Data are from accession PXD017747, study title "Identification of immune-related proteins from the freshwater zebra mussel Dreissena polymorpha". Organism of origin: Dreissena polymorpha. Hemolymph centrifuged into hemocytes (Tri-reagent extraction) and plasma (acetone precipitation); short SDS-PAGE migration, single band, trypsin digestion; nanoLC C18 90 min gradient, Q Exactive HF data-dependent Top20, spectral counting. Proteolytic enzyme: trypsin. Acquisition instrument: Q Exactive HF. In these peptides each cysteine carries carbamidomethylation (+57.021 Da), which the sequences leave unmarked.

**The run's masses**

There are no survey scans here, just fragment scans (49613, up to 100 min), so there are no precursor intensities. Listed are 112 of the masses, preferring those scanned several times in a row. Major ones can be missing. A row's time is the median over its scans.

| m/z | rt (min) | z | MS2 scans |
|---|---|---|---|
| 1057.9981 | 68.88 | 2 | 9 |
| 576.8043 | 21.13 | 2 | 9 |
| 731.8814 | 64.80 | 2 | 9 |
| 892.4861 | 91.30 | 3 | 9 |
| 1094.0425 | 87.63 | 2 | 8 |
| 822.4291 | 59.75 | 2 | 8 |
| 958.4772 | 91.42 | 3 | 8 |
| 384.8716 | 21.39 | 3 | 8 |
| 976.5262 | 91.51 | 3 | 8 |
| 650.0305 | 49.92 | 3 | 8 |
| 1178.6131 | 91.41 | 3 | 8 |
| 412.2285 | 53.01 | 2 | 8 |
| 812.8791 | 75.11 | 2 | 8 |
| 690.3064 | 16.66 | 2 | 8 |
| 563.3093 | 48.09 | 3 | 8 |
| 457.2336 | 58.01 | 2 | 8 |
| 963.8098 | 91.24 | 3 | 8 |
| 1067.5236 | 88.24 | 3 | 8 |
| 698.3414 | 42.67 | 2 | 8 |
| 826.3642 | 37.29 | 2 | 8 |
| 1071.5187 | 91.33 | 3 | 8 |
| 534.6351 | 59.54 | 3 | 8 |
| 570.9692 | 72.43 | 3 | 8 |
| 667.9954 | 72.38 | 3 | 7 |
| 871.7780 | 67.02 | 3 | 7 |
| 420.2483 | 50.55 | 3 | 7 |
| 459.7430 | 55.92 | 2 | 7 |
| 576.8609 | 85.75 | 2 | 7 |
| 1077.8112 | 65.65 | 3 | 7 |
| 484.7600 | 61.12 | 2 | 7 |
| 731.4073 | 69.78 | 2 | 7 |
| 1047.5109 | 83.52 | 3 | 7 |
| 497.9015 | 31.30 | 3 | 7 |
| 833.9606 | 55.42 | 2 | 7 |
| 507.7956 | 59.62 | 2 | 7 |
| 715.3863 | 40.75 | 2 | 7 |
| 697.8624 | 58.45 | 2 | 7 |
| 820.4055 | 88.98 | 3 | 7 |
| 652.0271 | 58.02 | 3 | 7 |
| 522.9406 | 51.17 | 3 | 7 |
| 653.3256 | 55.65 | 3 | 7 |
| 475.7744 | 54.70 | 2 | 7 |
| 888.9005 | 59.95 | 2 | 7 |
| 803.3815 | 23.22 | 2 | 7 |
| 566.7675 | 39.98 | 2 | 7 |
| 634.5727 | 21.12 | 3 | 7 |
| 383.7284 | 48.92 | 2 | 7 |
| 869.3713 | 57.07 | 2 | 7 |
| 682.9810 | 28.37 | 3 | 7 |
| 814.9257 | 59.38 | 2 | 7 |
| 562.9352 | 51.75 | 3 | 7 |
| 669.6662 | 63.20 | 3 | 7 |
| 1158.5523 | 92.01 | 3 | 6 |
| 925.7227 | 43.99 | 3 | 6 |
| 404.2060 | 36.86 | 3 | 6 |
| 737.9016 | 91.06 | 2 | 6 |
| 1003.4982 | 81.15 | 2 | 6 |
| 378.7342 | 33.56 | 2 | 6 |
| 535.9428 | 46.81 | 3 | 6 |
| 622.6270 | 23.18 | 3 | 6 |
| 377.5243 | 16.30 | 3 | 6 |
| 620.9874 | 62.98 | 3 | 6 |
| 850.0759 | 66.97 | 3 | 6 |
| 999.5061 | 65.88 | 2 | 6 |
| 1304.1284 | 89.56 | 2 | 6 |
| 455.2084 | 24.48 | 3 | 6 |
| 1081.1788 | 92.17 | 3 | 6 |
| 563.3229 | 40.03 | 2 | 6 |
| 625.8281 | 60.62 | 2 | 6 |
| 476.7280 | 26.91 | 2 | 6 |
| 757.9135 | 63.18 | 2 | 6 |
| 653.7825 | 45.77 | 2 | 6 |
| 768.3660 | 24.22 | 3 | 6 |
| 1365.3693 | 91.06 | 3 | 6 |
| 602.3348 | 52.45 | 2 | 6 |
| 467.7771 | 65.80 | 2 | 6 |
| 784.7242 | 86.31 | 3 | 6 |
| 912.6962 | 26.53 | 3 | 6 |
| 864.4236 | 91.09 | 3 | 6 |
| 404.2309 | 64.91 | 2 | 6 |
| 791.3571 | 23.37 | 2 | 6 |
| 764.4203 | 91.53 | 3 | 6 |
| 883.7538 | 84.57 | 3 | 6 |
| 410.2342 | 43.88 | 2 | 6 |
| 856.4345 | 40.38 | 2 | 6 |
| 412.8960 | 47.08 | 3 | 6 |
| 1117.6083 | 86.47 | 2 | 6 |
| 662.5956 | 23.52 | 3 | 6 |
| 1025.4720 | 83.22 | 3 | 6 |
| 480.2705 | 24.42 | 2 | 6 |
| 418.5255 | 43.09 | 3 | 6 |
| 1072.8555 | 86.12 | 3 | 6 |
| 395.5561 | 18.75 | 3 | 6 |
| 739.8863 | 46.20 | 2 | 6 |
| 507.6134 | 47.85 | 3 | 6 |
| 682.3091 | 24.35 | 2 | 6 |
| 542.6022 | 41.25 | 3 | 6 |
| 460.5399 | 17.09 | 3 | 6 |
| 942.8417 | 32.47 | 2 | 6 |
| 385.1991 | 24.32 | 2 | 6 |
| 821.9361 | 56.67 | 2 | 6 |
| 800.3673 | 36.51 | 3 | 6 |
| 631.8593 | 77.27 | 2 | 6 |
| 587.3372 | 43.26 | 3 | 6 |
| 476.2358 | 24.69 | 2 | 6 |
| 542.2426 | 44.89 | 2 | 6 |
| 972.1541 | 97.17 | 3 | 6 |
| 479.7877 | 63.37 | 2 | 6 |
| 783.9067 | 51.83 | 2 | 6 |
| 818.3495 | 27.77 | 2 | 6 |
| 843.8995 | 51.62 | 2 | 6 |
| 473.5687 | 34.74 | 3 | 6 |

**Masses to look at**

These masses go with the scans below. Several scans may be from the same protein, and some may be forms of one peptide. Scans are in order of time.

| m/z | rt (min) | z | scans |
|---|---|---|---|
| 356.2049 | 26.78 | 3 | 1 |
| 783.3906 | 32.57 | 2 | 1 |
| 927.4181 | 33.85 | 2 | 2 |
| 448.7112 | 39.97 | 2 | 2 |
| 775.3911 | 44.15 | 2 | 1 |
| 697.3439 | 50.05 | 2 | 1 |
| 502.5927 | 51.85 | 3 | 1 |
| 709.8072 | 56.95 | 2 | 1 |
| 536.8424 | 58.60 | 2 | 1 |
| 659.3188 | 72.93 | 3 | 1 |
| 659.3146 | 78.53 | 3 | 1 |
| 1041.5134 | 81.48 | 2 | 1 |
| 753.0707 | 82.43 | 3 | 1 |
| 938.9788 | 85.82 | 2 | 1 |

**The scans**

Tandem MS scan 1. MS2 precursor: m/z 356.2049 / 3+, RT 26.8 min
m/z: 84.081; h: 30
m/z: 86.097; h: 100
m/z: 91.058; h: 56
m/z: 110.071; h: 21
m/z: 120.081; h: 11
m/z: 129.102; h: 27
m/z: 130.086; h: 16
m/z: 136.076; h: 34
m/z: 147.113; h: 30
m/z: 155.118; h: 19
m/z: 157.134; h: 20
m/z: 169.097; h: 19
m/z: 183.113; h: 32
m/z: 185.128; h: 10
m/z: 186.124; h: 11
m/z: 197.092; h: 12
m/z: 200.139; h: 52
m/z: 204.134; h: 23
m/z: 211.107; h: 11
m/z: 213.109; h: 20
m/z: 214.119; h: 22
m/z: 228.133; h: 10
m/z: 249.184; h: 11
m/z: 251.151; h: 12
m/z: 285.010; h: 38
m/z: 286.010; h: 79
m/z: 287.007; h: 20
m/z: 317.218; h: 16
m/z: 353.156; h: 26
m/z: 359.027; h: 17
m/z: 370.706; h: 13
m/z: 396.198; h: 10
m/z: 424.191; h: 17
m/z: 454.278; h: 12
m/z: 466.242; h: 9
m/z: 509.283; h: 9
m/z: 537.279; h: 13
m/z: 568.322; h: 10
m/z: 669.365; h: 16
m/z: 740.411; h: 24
Best hit: VNLATNHIGK (99%)
Protein: Cadherin domain-containing protein (DPMN_047793, A0A9D4D9H9)
Marked peaks: 86.097 [imm. L/I], 147.113 [y1+], 84.081 [imm. K-NH3], 129.102 [y1-H2O+], 353.156 [int TNH], 740.411 [y7+], 204.134 [y2+], 214.119 [b2+], 110.071 [imm. H], 424.191 [int ATNH], 317.218 [y3+], 669.365 [y6+], 130.086 [y1-NH3+], 370.706 [y7++], 197.092 [b2-NH3+], 454.278 [y4+], 186.124 [a2+], 568.322 [y5+], 466.242 [int TNHI]

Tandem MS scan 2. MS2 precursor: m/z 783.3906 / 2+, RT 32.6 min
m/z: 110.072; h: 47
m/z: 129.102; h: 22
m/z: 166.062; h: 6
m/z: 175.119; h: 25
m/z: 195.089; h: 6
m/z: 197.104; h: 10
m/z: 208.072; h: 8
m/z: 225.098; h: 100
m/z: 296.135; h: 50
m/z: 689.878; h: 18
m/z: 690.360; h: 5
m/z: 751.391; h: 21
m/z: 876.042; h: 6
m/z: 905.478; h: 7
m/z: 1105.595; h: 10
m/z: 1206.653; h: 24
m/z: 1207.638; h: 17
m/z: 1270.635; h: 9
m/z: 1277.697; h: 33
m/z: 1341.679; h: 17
Best hit: SHATSLM(ox)EYINKR (90%)
Protein: Ferritin (DPMN_167929, A0A9D4IZ26)
Marked peaks: 225.098 [b2+], 296.135 [b3+], 110.072 [imm. H], 175.119 [y1+], 1206.653 [y10-CH4SO+], 751.391 [parent-CH4SO++], 1341.679 [y11+], 197.104 [a2+], 1105.595 [y9-CH4SO+], 1270.635 [y10+], 905.478 [y7-CH4SO+]

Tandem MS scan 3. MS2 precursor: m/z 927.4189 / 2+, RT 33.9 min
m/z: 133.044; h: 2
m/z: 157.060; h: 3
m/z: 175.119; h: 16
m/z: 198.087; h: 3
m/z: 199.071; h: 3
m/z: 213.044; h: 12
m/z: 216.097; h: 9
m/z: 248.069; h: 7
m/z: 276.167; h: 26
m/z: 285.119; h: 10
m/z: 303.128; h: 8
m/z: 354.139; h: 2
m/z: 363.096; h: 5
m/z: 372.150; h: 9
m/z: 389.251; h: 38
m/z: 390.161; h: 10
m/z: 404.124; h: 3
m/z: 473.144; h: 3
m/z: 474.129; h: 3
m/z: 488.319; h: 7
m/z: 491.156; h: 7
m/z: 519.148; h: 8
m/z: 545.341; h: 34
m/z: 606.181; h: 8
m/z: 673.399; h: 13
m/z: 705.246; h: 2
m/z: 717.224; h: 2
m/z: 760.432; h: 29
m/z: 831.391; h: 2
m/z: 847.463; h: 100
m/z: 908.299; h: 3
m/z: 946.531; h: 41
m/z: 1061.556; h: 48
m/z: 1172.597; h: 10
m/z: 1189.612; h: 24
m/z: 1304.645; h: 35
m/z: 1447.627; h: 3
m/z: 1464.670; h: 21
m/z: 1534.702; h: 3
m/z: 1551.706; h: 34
Best hit: SSQSCDQDVSSQGVITR (99%)
Protein: Uncharacterized protein (DPMN_105051, A0A9D4H8V6)
Marked peaks: 847.463 [y8+], 1061.556 [y10+], 946.531 [y9+], 389.251 [y3+], 1304.645 [y12+], 545.341 [y5+], 1551.706 [y14+], 760.432 [y7+], 276.167 [y2+], 1189.612 [y11+], 1464.670 [y13+], 175.119 [y1+], 673.399 [y6+], 1172.597 [y11-NH3+], 390.161 [b4+], 285.119 [b3-H2O+], 216.097 [int SQ], 372.150 [b4-H2O+], 303.128 [b3+], 519.148 [int CDQD], 488.319 [y4+], 491.156 [int QSCD], 248.069 [int SC], 363.096 [int SCD], 404.124 [int CDQ], 198.087 [int SQ-H2O], 908.299 [b8+], 157.060 [b2-H2O+], 133.044 [imm. C(cam)]

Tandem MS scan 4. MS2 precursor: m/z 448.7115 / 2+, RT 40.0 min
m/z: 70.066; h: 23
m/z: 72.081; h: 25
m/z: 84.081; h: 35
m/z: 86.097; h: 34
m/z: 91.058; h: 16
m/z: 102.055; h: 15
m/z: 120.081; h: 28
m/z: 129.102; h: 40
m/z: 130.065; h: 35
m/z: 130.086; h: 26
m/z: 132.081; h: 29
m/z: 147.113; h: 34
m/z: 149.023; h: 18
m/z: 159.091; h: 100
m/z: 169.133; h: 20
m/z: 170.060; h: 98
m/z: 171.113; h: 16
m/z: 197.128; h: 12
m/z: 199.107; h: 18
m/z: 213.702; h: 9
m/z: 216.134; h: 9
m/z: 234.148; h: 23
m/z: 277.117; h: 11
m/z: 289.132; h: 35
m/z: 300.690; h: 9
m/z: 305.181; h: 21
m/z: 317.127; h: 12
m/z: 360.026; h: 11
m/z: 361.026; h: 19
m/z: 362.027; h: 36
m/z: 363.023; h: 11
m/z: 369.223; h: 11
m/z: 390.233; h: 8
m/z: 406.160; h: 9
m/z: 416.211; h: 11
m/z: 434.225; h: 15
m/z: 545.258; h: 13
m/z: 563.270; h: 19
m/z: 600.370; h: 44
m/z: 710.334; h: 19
Best hit: WFEEASK (99%)
Protein: Ferritin (DPMN_167929, A0A9D4IZ26)
Marked peaks: 159.091 [imm. W], 129.102 [y1-H2O+], 84.081 [imm. K-NH3], 147.113 [y1+], 120.081 [imm. F], 130.086 [y1-NH3+], 234.148 [y2+], 305.181 [y3+], 563.270 [y5+], 710.334 [y6+], 434.225 [y4+], 102.055 [imm. E], 545.258 [y5-H2O+], 416.211 [y4-H2O+], 406.160 [int FEE], 216.134 [y2-H2O+]

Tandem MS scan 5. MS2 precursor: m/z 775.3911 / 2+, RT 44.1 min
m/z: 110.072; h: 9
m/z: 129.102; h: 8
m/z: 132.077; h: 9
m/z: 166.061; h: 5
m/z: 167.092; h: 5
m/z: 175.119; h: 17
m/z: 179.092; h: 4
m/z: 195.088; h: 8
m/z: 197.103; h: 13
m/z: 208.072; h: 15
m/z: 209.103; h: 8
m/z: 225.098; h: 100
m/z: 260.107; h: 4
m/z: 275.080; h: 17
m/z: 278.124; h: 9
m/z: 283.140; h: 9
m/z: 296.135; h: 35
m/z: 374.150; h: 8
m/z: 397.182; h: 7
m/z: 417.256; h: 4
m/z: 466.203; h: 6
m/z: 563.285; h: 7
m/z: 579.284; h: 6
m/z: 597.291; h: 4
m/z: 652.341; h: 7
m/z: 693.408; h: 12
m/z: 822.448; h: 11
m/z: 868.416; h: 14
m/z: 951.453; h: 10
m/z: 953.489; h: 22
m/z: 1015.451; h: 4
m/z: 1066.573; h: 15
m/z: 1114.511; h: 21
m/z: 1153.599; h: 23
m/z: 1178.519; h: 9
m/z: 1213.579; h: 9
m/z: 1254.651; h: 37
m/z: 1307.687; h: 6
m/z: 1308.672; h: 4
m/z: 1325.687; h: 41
Compared with scan 2, this peptide measures about 16.00 Da lighter. Recurring here: scan 2's b2+, b3+ and y1+. Moved by the same mass: scan 2's y10+ to 1254.651, y11+ to 1325.687.
Best hit: SHATSLMEYINKR (99%)
Protein: Ferritin (DPMN_167929, A0A9D4IZ26)
Marked peaks: 225.098 [b2+], 1325.687 [y11+], 1254.651 [y10+], 296.135 [b3+], 1153.599 [y9+], 953.489 [y7+], 175.119 [y1+], 1066.573 [y8+], 197.103 [a2+], 693.408 [y5+], 822.448 [y6+], 278.124 [b3-H2O+], 110.072 [imm. H], 209.103 [int HA], 397.182 [b4+], 466.203 [b5-H2O+], 579.284 [b6-H2O+], 1307.687 [y11-H2O+], 597.291 [b6+], 417.256 [y3+], 1308.672 [y11-NH3+]
Looks chimeric with: NCVYM(ox)SESLNYR (2+, m/z 776.33): 275.080 [b2+], 374.150 [b3+], 652.341 [y5+], 868.416 [y7+], 1015.451 [y8+], 1178.519 [y9+]

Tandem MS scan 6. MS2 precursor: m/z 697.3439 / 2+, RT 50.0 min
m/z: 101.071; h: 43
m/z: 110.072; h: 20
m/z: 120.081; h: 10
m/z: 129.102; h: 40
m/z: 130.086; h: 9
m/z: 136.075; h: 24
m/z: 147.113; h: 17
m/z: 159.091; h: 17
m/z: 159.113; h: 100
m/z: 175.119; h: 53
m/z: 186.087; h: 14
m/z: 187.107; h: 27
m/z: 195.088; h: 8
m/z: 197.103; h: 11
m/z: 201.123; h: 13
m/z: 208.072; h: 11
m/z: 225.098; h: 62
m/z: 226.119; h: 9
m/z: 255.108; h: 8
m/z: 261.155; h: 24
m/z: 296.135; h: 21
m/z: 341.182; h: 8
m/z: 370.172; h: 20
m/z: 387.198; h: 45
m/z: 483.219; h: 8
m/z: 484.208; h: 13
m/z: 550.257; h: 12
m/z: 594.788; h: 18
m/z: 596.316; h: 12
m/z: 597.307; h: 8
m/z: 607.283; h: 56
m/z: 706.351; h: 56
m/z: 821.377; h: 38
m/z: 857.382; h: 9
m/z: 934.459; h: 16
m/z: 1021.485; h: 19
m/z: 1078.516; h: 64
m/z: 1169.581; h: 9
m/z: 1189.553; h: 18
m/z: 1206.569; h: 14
Against scan 5, this peptide measures about 156.09 Da lighter. Recurring here: that scan's b2+ and b3+. Moved by the same mass: that scan's y3+ to 261.155 (y2+ here), y11+ to 1169.581 (y10+ here).
Best hit: SHATSLMEYINK (98%)
Protein: Ferritin (DPMN_167929, A0A9D4IZ26)
Marked peaks: 225.098 [b2+], 129.102 [y1-H2O+], 136.075 [imm. Y], 261.155 [y2+], 296.135 [b3+], 110.072 [imm. H], 147.113 [y1+], 197.103 [a2+], 1169.581 [y10+], 130.086 [y1-NH3+], 857.382 [b8+]
Looks chimeric with: SVQGSLDVGYPDR (2+, m/z 696.84): 175.119 [y1+], 187.107 [b2+], 387.198 [y3+], 550.257 [y4+], 607.283 [y5+], 706.351 [y6+], 821.377 [y7+], 934.459 [y8+], 1078.516 [y10+], 1206.569 [y11+]

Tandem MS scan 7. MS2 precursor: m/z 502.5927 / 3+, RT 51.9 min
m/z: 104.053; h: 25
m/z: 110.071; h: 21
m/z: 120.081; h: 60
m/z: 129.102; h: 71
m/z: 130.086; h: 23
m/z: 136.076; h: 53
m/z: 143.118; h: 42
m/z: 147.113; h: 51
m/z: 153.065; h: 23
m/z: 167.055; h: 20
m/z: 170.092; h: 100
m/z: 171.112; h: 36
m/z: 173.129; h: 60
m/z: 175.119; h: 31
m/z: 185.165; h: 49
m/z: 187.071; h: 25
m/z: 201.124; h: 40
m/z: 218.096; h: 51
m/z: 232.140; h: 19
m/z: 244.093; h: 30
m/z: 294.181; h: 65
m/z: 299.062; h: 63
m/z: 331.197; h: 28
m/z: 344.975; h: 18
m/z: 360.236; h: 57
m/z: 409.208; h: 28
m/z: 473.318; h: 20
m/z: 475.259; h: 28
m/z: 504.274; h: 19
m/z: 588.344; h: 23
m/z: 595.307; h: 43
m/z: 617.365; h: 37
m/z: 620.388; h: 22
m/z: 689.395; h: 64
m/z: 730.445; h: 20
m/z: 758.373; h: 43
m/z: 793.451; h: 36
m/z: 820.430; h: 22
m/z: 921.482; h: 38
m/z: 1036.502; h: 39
Best hit: LGEGLDTMTLDGRK (99%)
Protein: Cytosolic fatty-acid binding proteins domain-containing protein (DPMN_011592, A0A9D4N4D6)
Marked peaks: 129.102 [y1-H2O+], 689.395 [y6+], 360.236 [y3+], 147.113 [y1+], 595.307 [y11-NH3++], 143.118 [a2+], 1036.502 [y9+], 921.482 [y8+], 171.112 [b2+], 244.093 [int GEG], 475.259 [y4+], 104.053 [imm. M], 130.086 [y1-NH3+], 588.344 [y5+], 820.430 [y7+]

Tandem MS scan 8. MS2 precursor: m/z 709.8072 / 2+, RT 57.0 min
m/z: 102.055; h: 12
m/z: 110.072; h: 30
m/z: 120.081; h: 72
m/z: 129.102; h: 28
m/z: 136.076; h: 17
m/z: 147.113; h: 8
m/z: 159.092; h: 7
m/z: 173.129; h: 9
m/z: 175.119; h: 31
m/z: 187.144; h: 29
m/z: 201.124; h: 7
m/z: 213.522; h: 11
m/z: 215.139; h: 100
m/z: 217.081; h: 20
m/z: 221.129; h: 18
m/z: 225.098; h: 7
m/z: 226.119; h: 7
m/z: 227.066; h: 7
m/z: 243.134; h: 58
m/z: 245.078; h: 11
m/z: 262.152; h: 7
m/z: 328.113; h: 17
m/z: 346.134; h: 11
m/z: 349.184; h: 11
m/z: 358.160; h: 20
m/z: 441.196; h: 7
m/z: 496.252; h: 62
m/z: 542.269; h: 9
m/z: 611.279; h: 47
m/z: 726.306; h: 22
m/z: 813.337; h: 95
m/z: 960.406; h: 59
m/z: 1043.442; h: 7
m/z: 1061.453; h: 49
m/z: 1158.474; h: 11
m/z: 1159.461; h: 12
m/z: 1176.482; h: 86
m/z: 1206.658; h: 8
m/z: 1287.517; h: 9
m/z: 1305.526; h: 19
Best hit: IEDTFSDDFSSR (99%)
Protein: Alpha-macroglobulin receptor-binding domain-containing protein (DPMN_022707, A0A9D4NQI4)
Marked peaks: 215.139 [a2+], 813.337 [y7+], 1176.482 [y10+], 120.081 [imm. F], 496.252 [y4+], 960.406 [y8+], 243.134 [b2+], 1061.453 [y9+], 611.279 [y5+], 175.119 [y1+], 726.306 [y6+], 358.160 [b3+], 217.081 [int DT], 1305.526 [y11+], 102.055 [imm. E], 1159.461 [y10-NH3+], 245.078 [int ED], 1158.474 [y10-H2O+], 349.184 [y3+], 1287.517 [y11-H2O+], 262.152 [y2+], 1043.442 [y9-H2O+], 441.196 [b4-H2O+], 227.066 [int ED-H2O]

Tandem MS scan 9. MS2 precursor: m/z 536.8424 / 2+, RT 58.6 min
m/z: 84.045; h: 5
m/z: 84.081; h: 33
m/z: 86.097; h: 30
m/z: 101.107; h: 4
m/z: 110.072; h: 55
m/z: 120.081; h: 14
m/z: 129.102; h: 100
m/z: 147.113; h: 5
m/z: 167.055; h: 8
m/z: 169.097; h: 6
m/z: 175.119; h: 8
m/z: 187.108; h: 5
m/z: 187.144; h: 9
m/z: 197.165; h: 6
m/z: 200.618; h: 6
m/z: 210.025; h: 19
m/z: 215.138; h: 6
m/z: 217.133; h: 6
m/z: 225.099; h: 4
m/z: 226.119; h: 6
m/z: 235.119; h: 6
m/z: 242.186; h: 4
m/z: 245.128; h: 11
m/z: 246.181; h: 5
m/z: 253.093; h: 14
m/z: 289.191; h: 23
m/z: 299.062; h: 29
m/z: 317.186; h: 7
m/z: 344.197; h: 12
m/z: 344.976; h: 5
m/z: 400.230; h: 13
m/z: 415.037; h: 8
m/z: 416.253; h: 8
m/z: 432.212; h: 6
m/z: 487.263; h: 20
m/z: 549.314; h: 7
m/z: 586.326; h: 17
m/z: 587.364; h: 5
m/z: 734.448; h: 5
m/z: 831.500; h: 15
Best hit: KIPFVIEVK (95%)
Protein: Cadherin domain-containing protein (DPMN_047793, A0A9D4D9H9)
Marked peaks: 129.102 [y1-H2O+], 84.081 [imm. K-NH3], 86.097 [imm. L/I], 831.500 [y7+], 120.081 [imm. F], 416.253 [y7++], 246.181 [y2+], 147.113 [y1+], 734.448 [y6+], 84.045 [imm. E-H2O], 242.186 [b2+], 101.107 [a1+]

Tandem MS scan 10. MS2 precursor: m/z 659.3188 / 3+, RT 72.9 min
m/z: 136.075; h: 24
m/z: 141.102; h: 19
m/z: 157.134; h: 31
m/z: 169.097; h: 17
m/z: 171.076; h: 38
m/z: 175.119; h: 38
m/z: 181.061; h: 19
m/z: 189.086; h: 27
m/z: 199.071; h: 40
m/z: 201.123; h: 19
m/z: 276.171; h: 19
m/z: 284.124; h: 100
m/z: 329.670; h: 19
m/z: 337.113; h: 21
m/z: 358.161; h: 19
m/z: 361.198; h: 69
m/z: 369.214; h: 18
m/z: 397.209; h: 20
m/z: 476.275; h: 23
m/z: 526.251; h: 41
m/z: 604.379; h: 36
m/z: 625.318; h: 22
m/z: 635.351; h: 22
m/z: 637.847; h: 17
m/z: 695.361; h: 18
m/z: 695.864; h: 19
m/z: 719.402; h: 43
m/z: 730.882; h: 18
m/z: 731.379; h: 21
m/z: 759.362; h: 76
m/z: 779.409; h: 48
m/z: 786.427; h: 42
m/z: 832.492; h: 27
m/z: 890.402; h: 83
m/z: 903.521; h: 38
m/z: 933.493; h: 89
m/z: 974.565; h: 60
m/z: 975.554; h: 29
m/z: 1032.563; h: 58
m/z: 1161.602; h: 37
Best hit: ESSDPADLEVFKPAEWR (99%)
Protein: Cadherin domain-containing protein (DPMN_047793, A0A9D4D9H9)
Marked peaks: 284.124 [int DPA], 933.493 [y7+], 361.198 [y2+], 1032.563 [y8+], 779.409 [y13++], 786.427 [y6+], 526.251 [int PADLE], 199.071 [b2-H2O+], 175.119 [y1+], 1161.602 [y9+], 189.086 [a2+], 625.318 [int PADLEV], 731.379 [y12++ isotope], 397.209 [int PADL], 695.864 [y11++ isotope], 358.161 [int DLE], 329.670 [y5++], 695.361 [y11++], 730.882 [y12++], 637.847 [y10++]

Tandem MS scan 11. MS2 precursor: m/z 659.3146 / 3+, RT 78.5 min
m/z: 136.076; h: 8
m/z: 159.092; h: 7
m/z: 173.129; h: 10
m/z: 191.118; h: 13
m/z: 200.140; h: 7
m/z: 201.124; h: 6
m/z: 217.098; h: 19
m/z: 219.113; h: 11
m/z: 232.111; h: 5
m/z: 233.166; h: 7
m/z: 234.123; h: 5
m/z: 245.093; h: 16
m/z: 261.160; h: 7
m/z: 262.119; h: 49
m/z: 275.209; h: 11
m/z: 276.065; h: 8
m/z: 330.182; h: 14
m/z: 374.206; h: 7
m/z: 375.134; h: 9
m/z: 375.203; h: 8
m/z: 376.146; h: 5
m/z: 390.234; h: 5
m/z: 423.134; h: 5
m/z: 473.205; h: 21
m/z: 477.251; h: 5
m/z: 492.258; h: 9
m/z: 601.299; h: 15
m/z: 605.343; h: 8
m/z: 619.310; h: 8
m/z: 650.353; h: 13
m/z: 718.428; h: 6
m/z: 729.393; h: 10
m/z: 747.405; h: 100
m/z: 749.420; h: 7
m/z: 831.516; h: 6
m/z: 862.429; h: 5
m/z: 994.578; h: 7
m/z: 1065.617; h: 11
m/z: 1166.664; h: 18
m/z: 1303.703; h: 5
Best hit: FNIFAFDCVDPPYDKK (90%)
Protein: Cadherin domain-containing protein (DPMN_047793, A0A9D4D9H9)
Marked peaks: 747.405 [y6+], 262.119 [b2+], 473.205 [int DPPY], 245.093 [b2-NH3+], 601.299 [int PPYDK], 650.353 [y5+], 191.118 [int FA-CO], 219.113 [int FA], 275.209 [y2+], 729.393 [y6-H2O+], 375.134 [int DCV], 136.076 [imm. Y], 375.203 [b3+], 276.065 [int DC], 233.166 [int IF-CO], 261.160 [int IF], 374.206 [y6++], 234.123 [a2+], 862.429 [y7+], 423.134 [int FDC], 390.234 [y3+]

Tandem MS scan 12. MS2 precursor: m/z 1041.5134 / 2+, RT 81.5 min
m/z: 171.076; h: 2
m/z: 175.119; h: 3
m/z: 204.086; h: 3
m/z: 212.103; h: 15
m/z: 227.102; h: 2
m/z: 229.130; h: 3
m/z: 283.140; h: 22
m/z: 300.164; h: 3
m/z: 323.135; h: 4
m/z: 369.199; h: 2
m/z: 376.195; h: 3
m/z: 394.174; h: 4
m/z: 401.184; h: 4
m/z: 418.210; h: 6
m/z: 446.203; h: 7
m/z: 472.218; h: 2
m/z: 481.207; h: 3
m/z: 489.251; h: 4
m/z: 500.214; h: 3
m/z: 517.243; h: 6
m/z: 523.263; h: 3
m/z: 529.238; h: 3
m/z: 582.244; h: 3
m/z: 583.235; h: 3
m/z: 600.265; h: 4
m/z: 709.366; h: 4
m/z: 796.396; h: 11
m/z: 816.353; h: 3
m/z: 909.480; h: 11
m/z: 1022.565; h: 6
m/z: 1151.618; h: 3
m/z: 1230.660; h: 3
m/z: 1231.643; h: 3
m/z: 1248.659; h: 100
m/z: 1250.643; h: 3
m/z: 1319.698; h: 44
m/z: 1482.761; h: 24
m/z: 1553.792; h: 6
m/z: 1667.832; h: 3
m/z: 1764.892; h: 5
Best hit: TSEPNAYAPEIISSVFNSR (99%)
Protein: Cadherin domain-containing protein (DPMN_047793, A0A9D4D9H9)
Marked peaks: 1248.659 [y11+], 1319.698 [y12+], 1482.761 [y13+], 283.140 [int PNA], 212.103 [int PN], 909.480 [y8+], 796.396 [y7+], 446.203 [int PNAY], 1022.565 [y9+], 517.243 [int PNAYA], 1553.792 [y14+], 1764.892 [y16+], 709.366 [y6+], 600.265 [b6+], 523.263 [y4+], 1231.643 [y11-NH3+], 816.353 [b8-H2O+], 1667.832 [y15+], 583.235 [b6-NH3+], 1230.660 [y11-H2O+], 175.119 [y1+], 376.195 [y3+], 227.102 [int EP], 171.076 [b2-H2O+]

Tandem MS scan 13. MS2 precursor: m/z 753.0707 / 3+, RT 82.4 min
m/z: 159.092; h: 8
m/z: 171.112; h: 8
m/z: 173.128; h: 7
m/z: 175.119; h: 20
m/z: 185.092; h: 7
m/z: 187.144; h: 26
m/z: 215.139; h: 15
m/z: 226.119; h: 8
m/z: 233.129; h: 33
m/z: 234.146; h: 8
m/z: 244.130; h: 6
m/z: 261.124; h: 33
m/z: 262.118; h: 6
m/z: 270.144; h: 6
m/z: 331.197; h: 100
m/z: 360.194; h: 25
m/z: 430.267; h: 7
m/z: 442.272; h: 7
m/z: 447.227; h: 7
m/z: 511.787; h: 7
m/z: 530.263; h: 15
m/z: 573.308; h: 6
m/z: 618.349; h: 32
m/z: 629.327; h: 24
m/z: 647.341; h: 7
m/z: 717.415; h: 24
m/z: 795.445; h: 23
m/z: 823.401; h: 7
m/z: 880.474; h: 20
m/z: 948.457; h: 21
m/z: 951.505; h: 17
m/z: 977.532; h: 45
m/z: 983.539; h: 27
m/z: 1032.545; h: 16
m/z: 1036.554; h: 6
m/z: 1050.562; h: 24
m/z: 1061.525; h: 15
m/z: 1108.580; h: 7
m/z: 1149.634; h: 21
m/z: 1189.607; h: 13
Best hit: LGFGSFVDKVVMPYVSTVPSK (99%)
Protein: Integrin beta (DPMN_036861, A0A9D4MDC5)
Marked peaks: 331.197 [y3+], 977.532 [y9+], 233.129 [int PY-CO], 261.124 [int PY], 618.349 [y6+], 360.194 [int PYV], 717.415 [y7+], 1050.562 [b10+], 1149.634 [b11+], 880.474 [y8+], 1032.545 [b10-H2O+], 171.112 [b2+], 234.146 [y2+], 1108.580 [y10+], 185.092 [int PS], 447.227 [int PYVS], 647.341 [int PYVSTV], 430.267 [y4+], 823.401 [b8+], 244.130 [int DK], 262.118 [int GFG]

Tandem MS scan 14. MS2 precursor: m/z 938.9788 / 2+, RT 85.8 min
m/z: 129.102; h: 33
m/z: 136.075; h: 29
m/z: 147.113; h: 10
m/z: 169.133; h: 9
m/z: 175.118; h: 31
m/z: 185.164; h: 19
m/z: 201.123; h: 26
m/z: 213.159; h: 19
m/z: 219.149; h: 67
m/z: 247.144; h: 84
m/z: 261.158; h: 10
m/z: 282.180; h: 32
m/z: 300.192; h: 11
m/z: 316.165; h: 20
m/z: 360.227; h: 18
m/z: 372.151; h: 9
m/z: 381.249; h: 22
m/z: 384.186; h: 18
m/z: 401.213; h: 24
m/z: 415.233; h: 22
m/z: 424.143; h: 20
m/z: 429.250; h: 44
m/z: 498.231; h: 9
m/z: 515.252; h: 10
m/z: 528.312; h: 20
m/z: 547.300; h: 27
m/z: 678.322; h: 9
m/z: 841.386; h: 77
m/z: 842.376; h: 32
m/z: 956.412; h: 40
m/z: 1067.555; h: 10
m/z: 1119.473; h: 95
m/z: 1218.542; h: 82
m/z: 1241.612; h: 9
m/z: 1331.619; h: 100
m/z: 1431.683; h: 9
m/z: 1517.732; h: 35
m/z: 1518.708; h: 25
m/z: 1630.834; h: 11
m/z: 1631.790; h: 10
Best hit: FVLSVLVYDYYNPER (99%)
Protein: Alpha-macroglobulin receptor-binding domain-containing protein (DPMN_022707, A0A9D4NQI4)
Marked peaks: 1331.619 [y10+], 1119.473 [y8+], 247.144 [b2+], 1218.542 [y9+], 841.386 [y6+], 219.149 [a2+], 429.250 [b4-H2O+], 956.412 [y7+], 1517.732 [y12+], 282.180 [int VLS-H2O], 175.118 [y1+], 136.075 [imm. Y], 201.123 [int LS], 401.213 [y3+], 528.312 [b5-H2O+], 185.164 [int VL-CO], 213.159 [int VL], 360.227 [b3+], 384.186 [y3-NH3+], 1630.834 [y13+], 300.192 [int VLS], 515.252 [y4+], 678.322 [y5+], 498.231 [y4-NH3+]

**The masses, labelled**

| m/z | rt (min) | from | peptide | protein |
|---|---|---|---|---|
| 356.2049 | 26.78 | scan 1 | VNLATNHIGK | Cadherin domain-containing protein (A0A9D4D9H9) |
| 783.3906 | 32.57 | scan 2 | SHATSLM(ox)EYINKR | Ferritin (A0A9D4IZ26) |
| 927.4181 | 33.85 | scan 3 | SSQSCDQDVSSQGVITR | Uncharacterized protein (A0A9D4H8V6) |
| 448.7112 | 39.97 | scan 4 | WFEEASK | Ferritin (A0A9D4IZ26) |
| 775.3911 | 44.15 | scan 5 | SHATSLMEYINKR | Ferritin (A0A9D4IZ26) |
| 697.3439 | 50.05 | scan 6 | SHATSLMEYINK | Ferritin (A0A9D4IZ26) |
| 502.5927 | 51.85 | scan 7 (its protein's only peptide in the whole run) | LGEGLDTMTLDGRK | Cytosolic fatty-acid binding proteins domain-containing protein (A0A9D4N4D6) (rests on one peptide) |
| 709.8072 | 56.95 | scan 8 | IEDTFSDDFSSR | Alpha-macroglobulin receptor-binding domain-containing protein (A0A9D4NQI4) |
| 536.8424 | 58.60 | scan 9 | KIPFVIEVK | Cadherin domain-containing protein (A0A9D4D9H9) |
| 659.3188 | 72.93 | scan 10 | ESSDPADLEVFKPAEWR | Cadherin domain-containing protein (A0A9D4D9H9) |
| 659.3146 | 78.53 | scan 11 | FNIFAFDCVDPPYDKK | Cadherin domain-containing protein (A0A9D4D9H9) |
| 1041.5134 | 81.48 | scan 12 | TSEPNAYAPEIISSVFNSR | Cadherin domain-containing protein (A0A9D4D9H9) |
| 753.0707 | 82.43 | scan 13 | LGFGSFVDKVVMPYVSTVPSK | Integrin beta (A0A9D4MDC5) |
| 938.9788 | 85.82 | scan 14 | FVLSVLVYDYYNPER | Alpha-macroglobulin receptor-binding domain-containing protein (A0A9D4NQI4) |

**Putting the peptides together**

- Scans 1, 9, 10, 11 and 12: 5 peptides of Cadherin domain-containing protein (DPMN_047793, A0A9D4D9H9). These scans cover residues 20-38, 85-93, 120-135, 295-304 and 439-455 of its 581 residues.
- Scans 2, 4, 5 and 6: 3 peptides of Ferritin (DPMN_167929, A0A9D4IZ26). These scans cover residues 64-70 and 74-86 of its 298 residues.
- Scans 8 and 14: 2 peptides of Alpha-macroglobulin receptor-binding domain-containing protein (DPMN_022707, A0A9D4NQI4). These scans cover residues 42-68 of its 184 residues.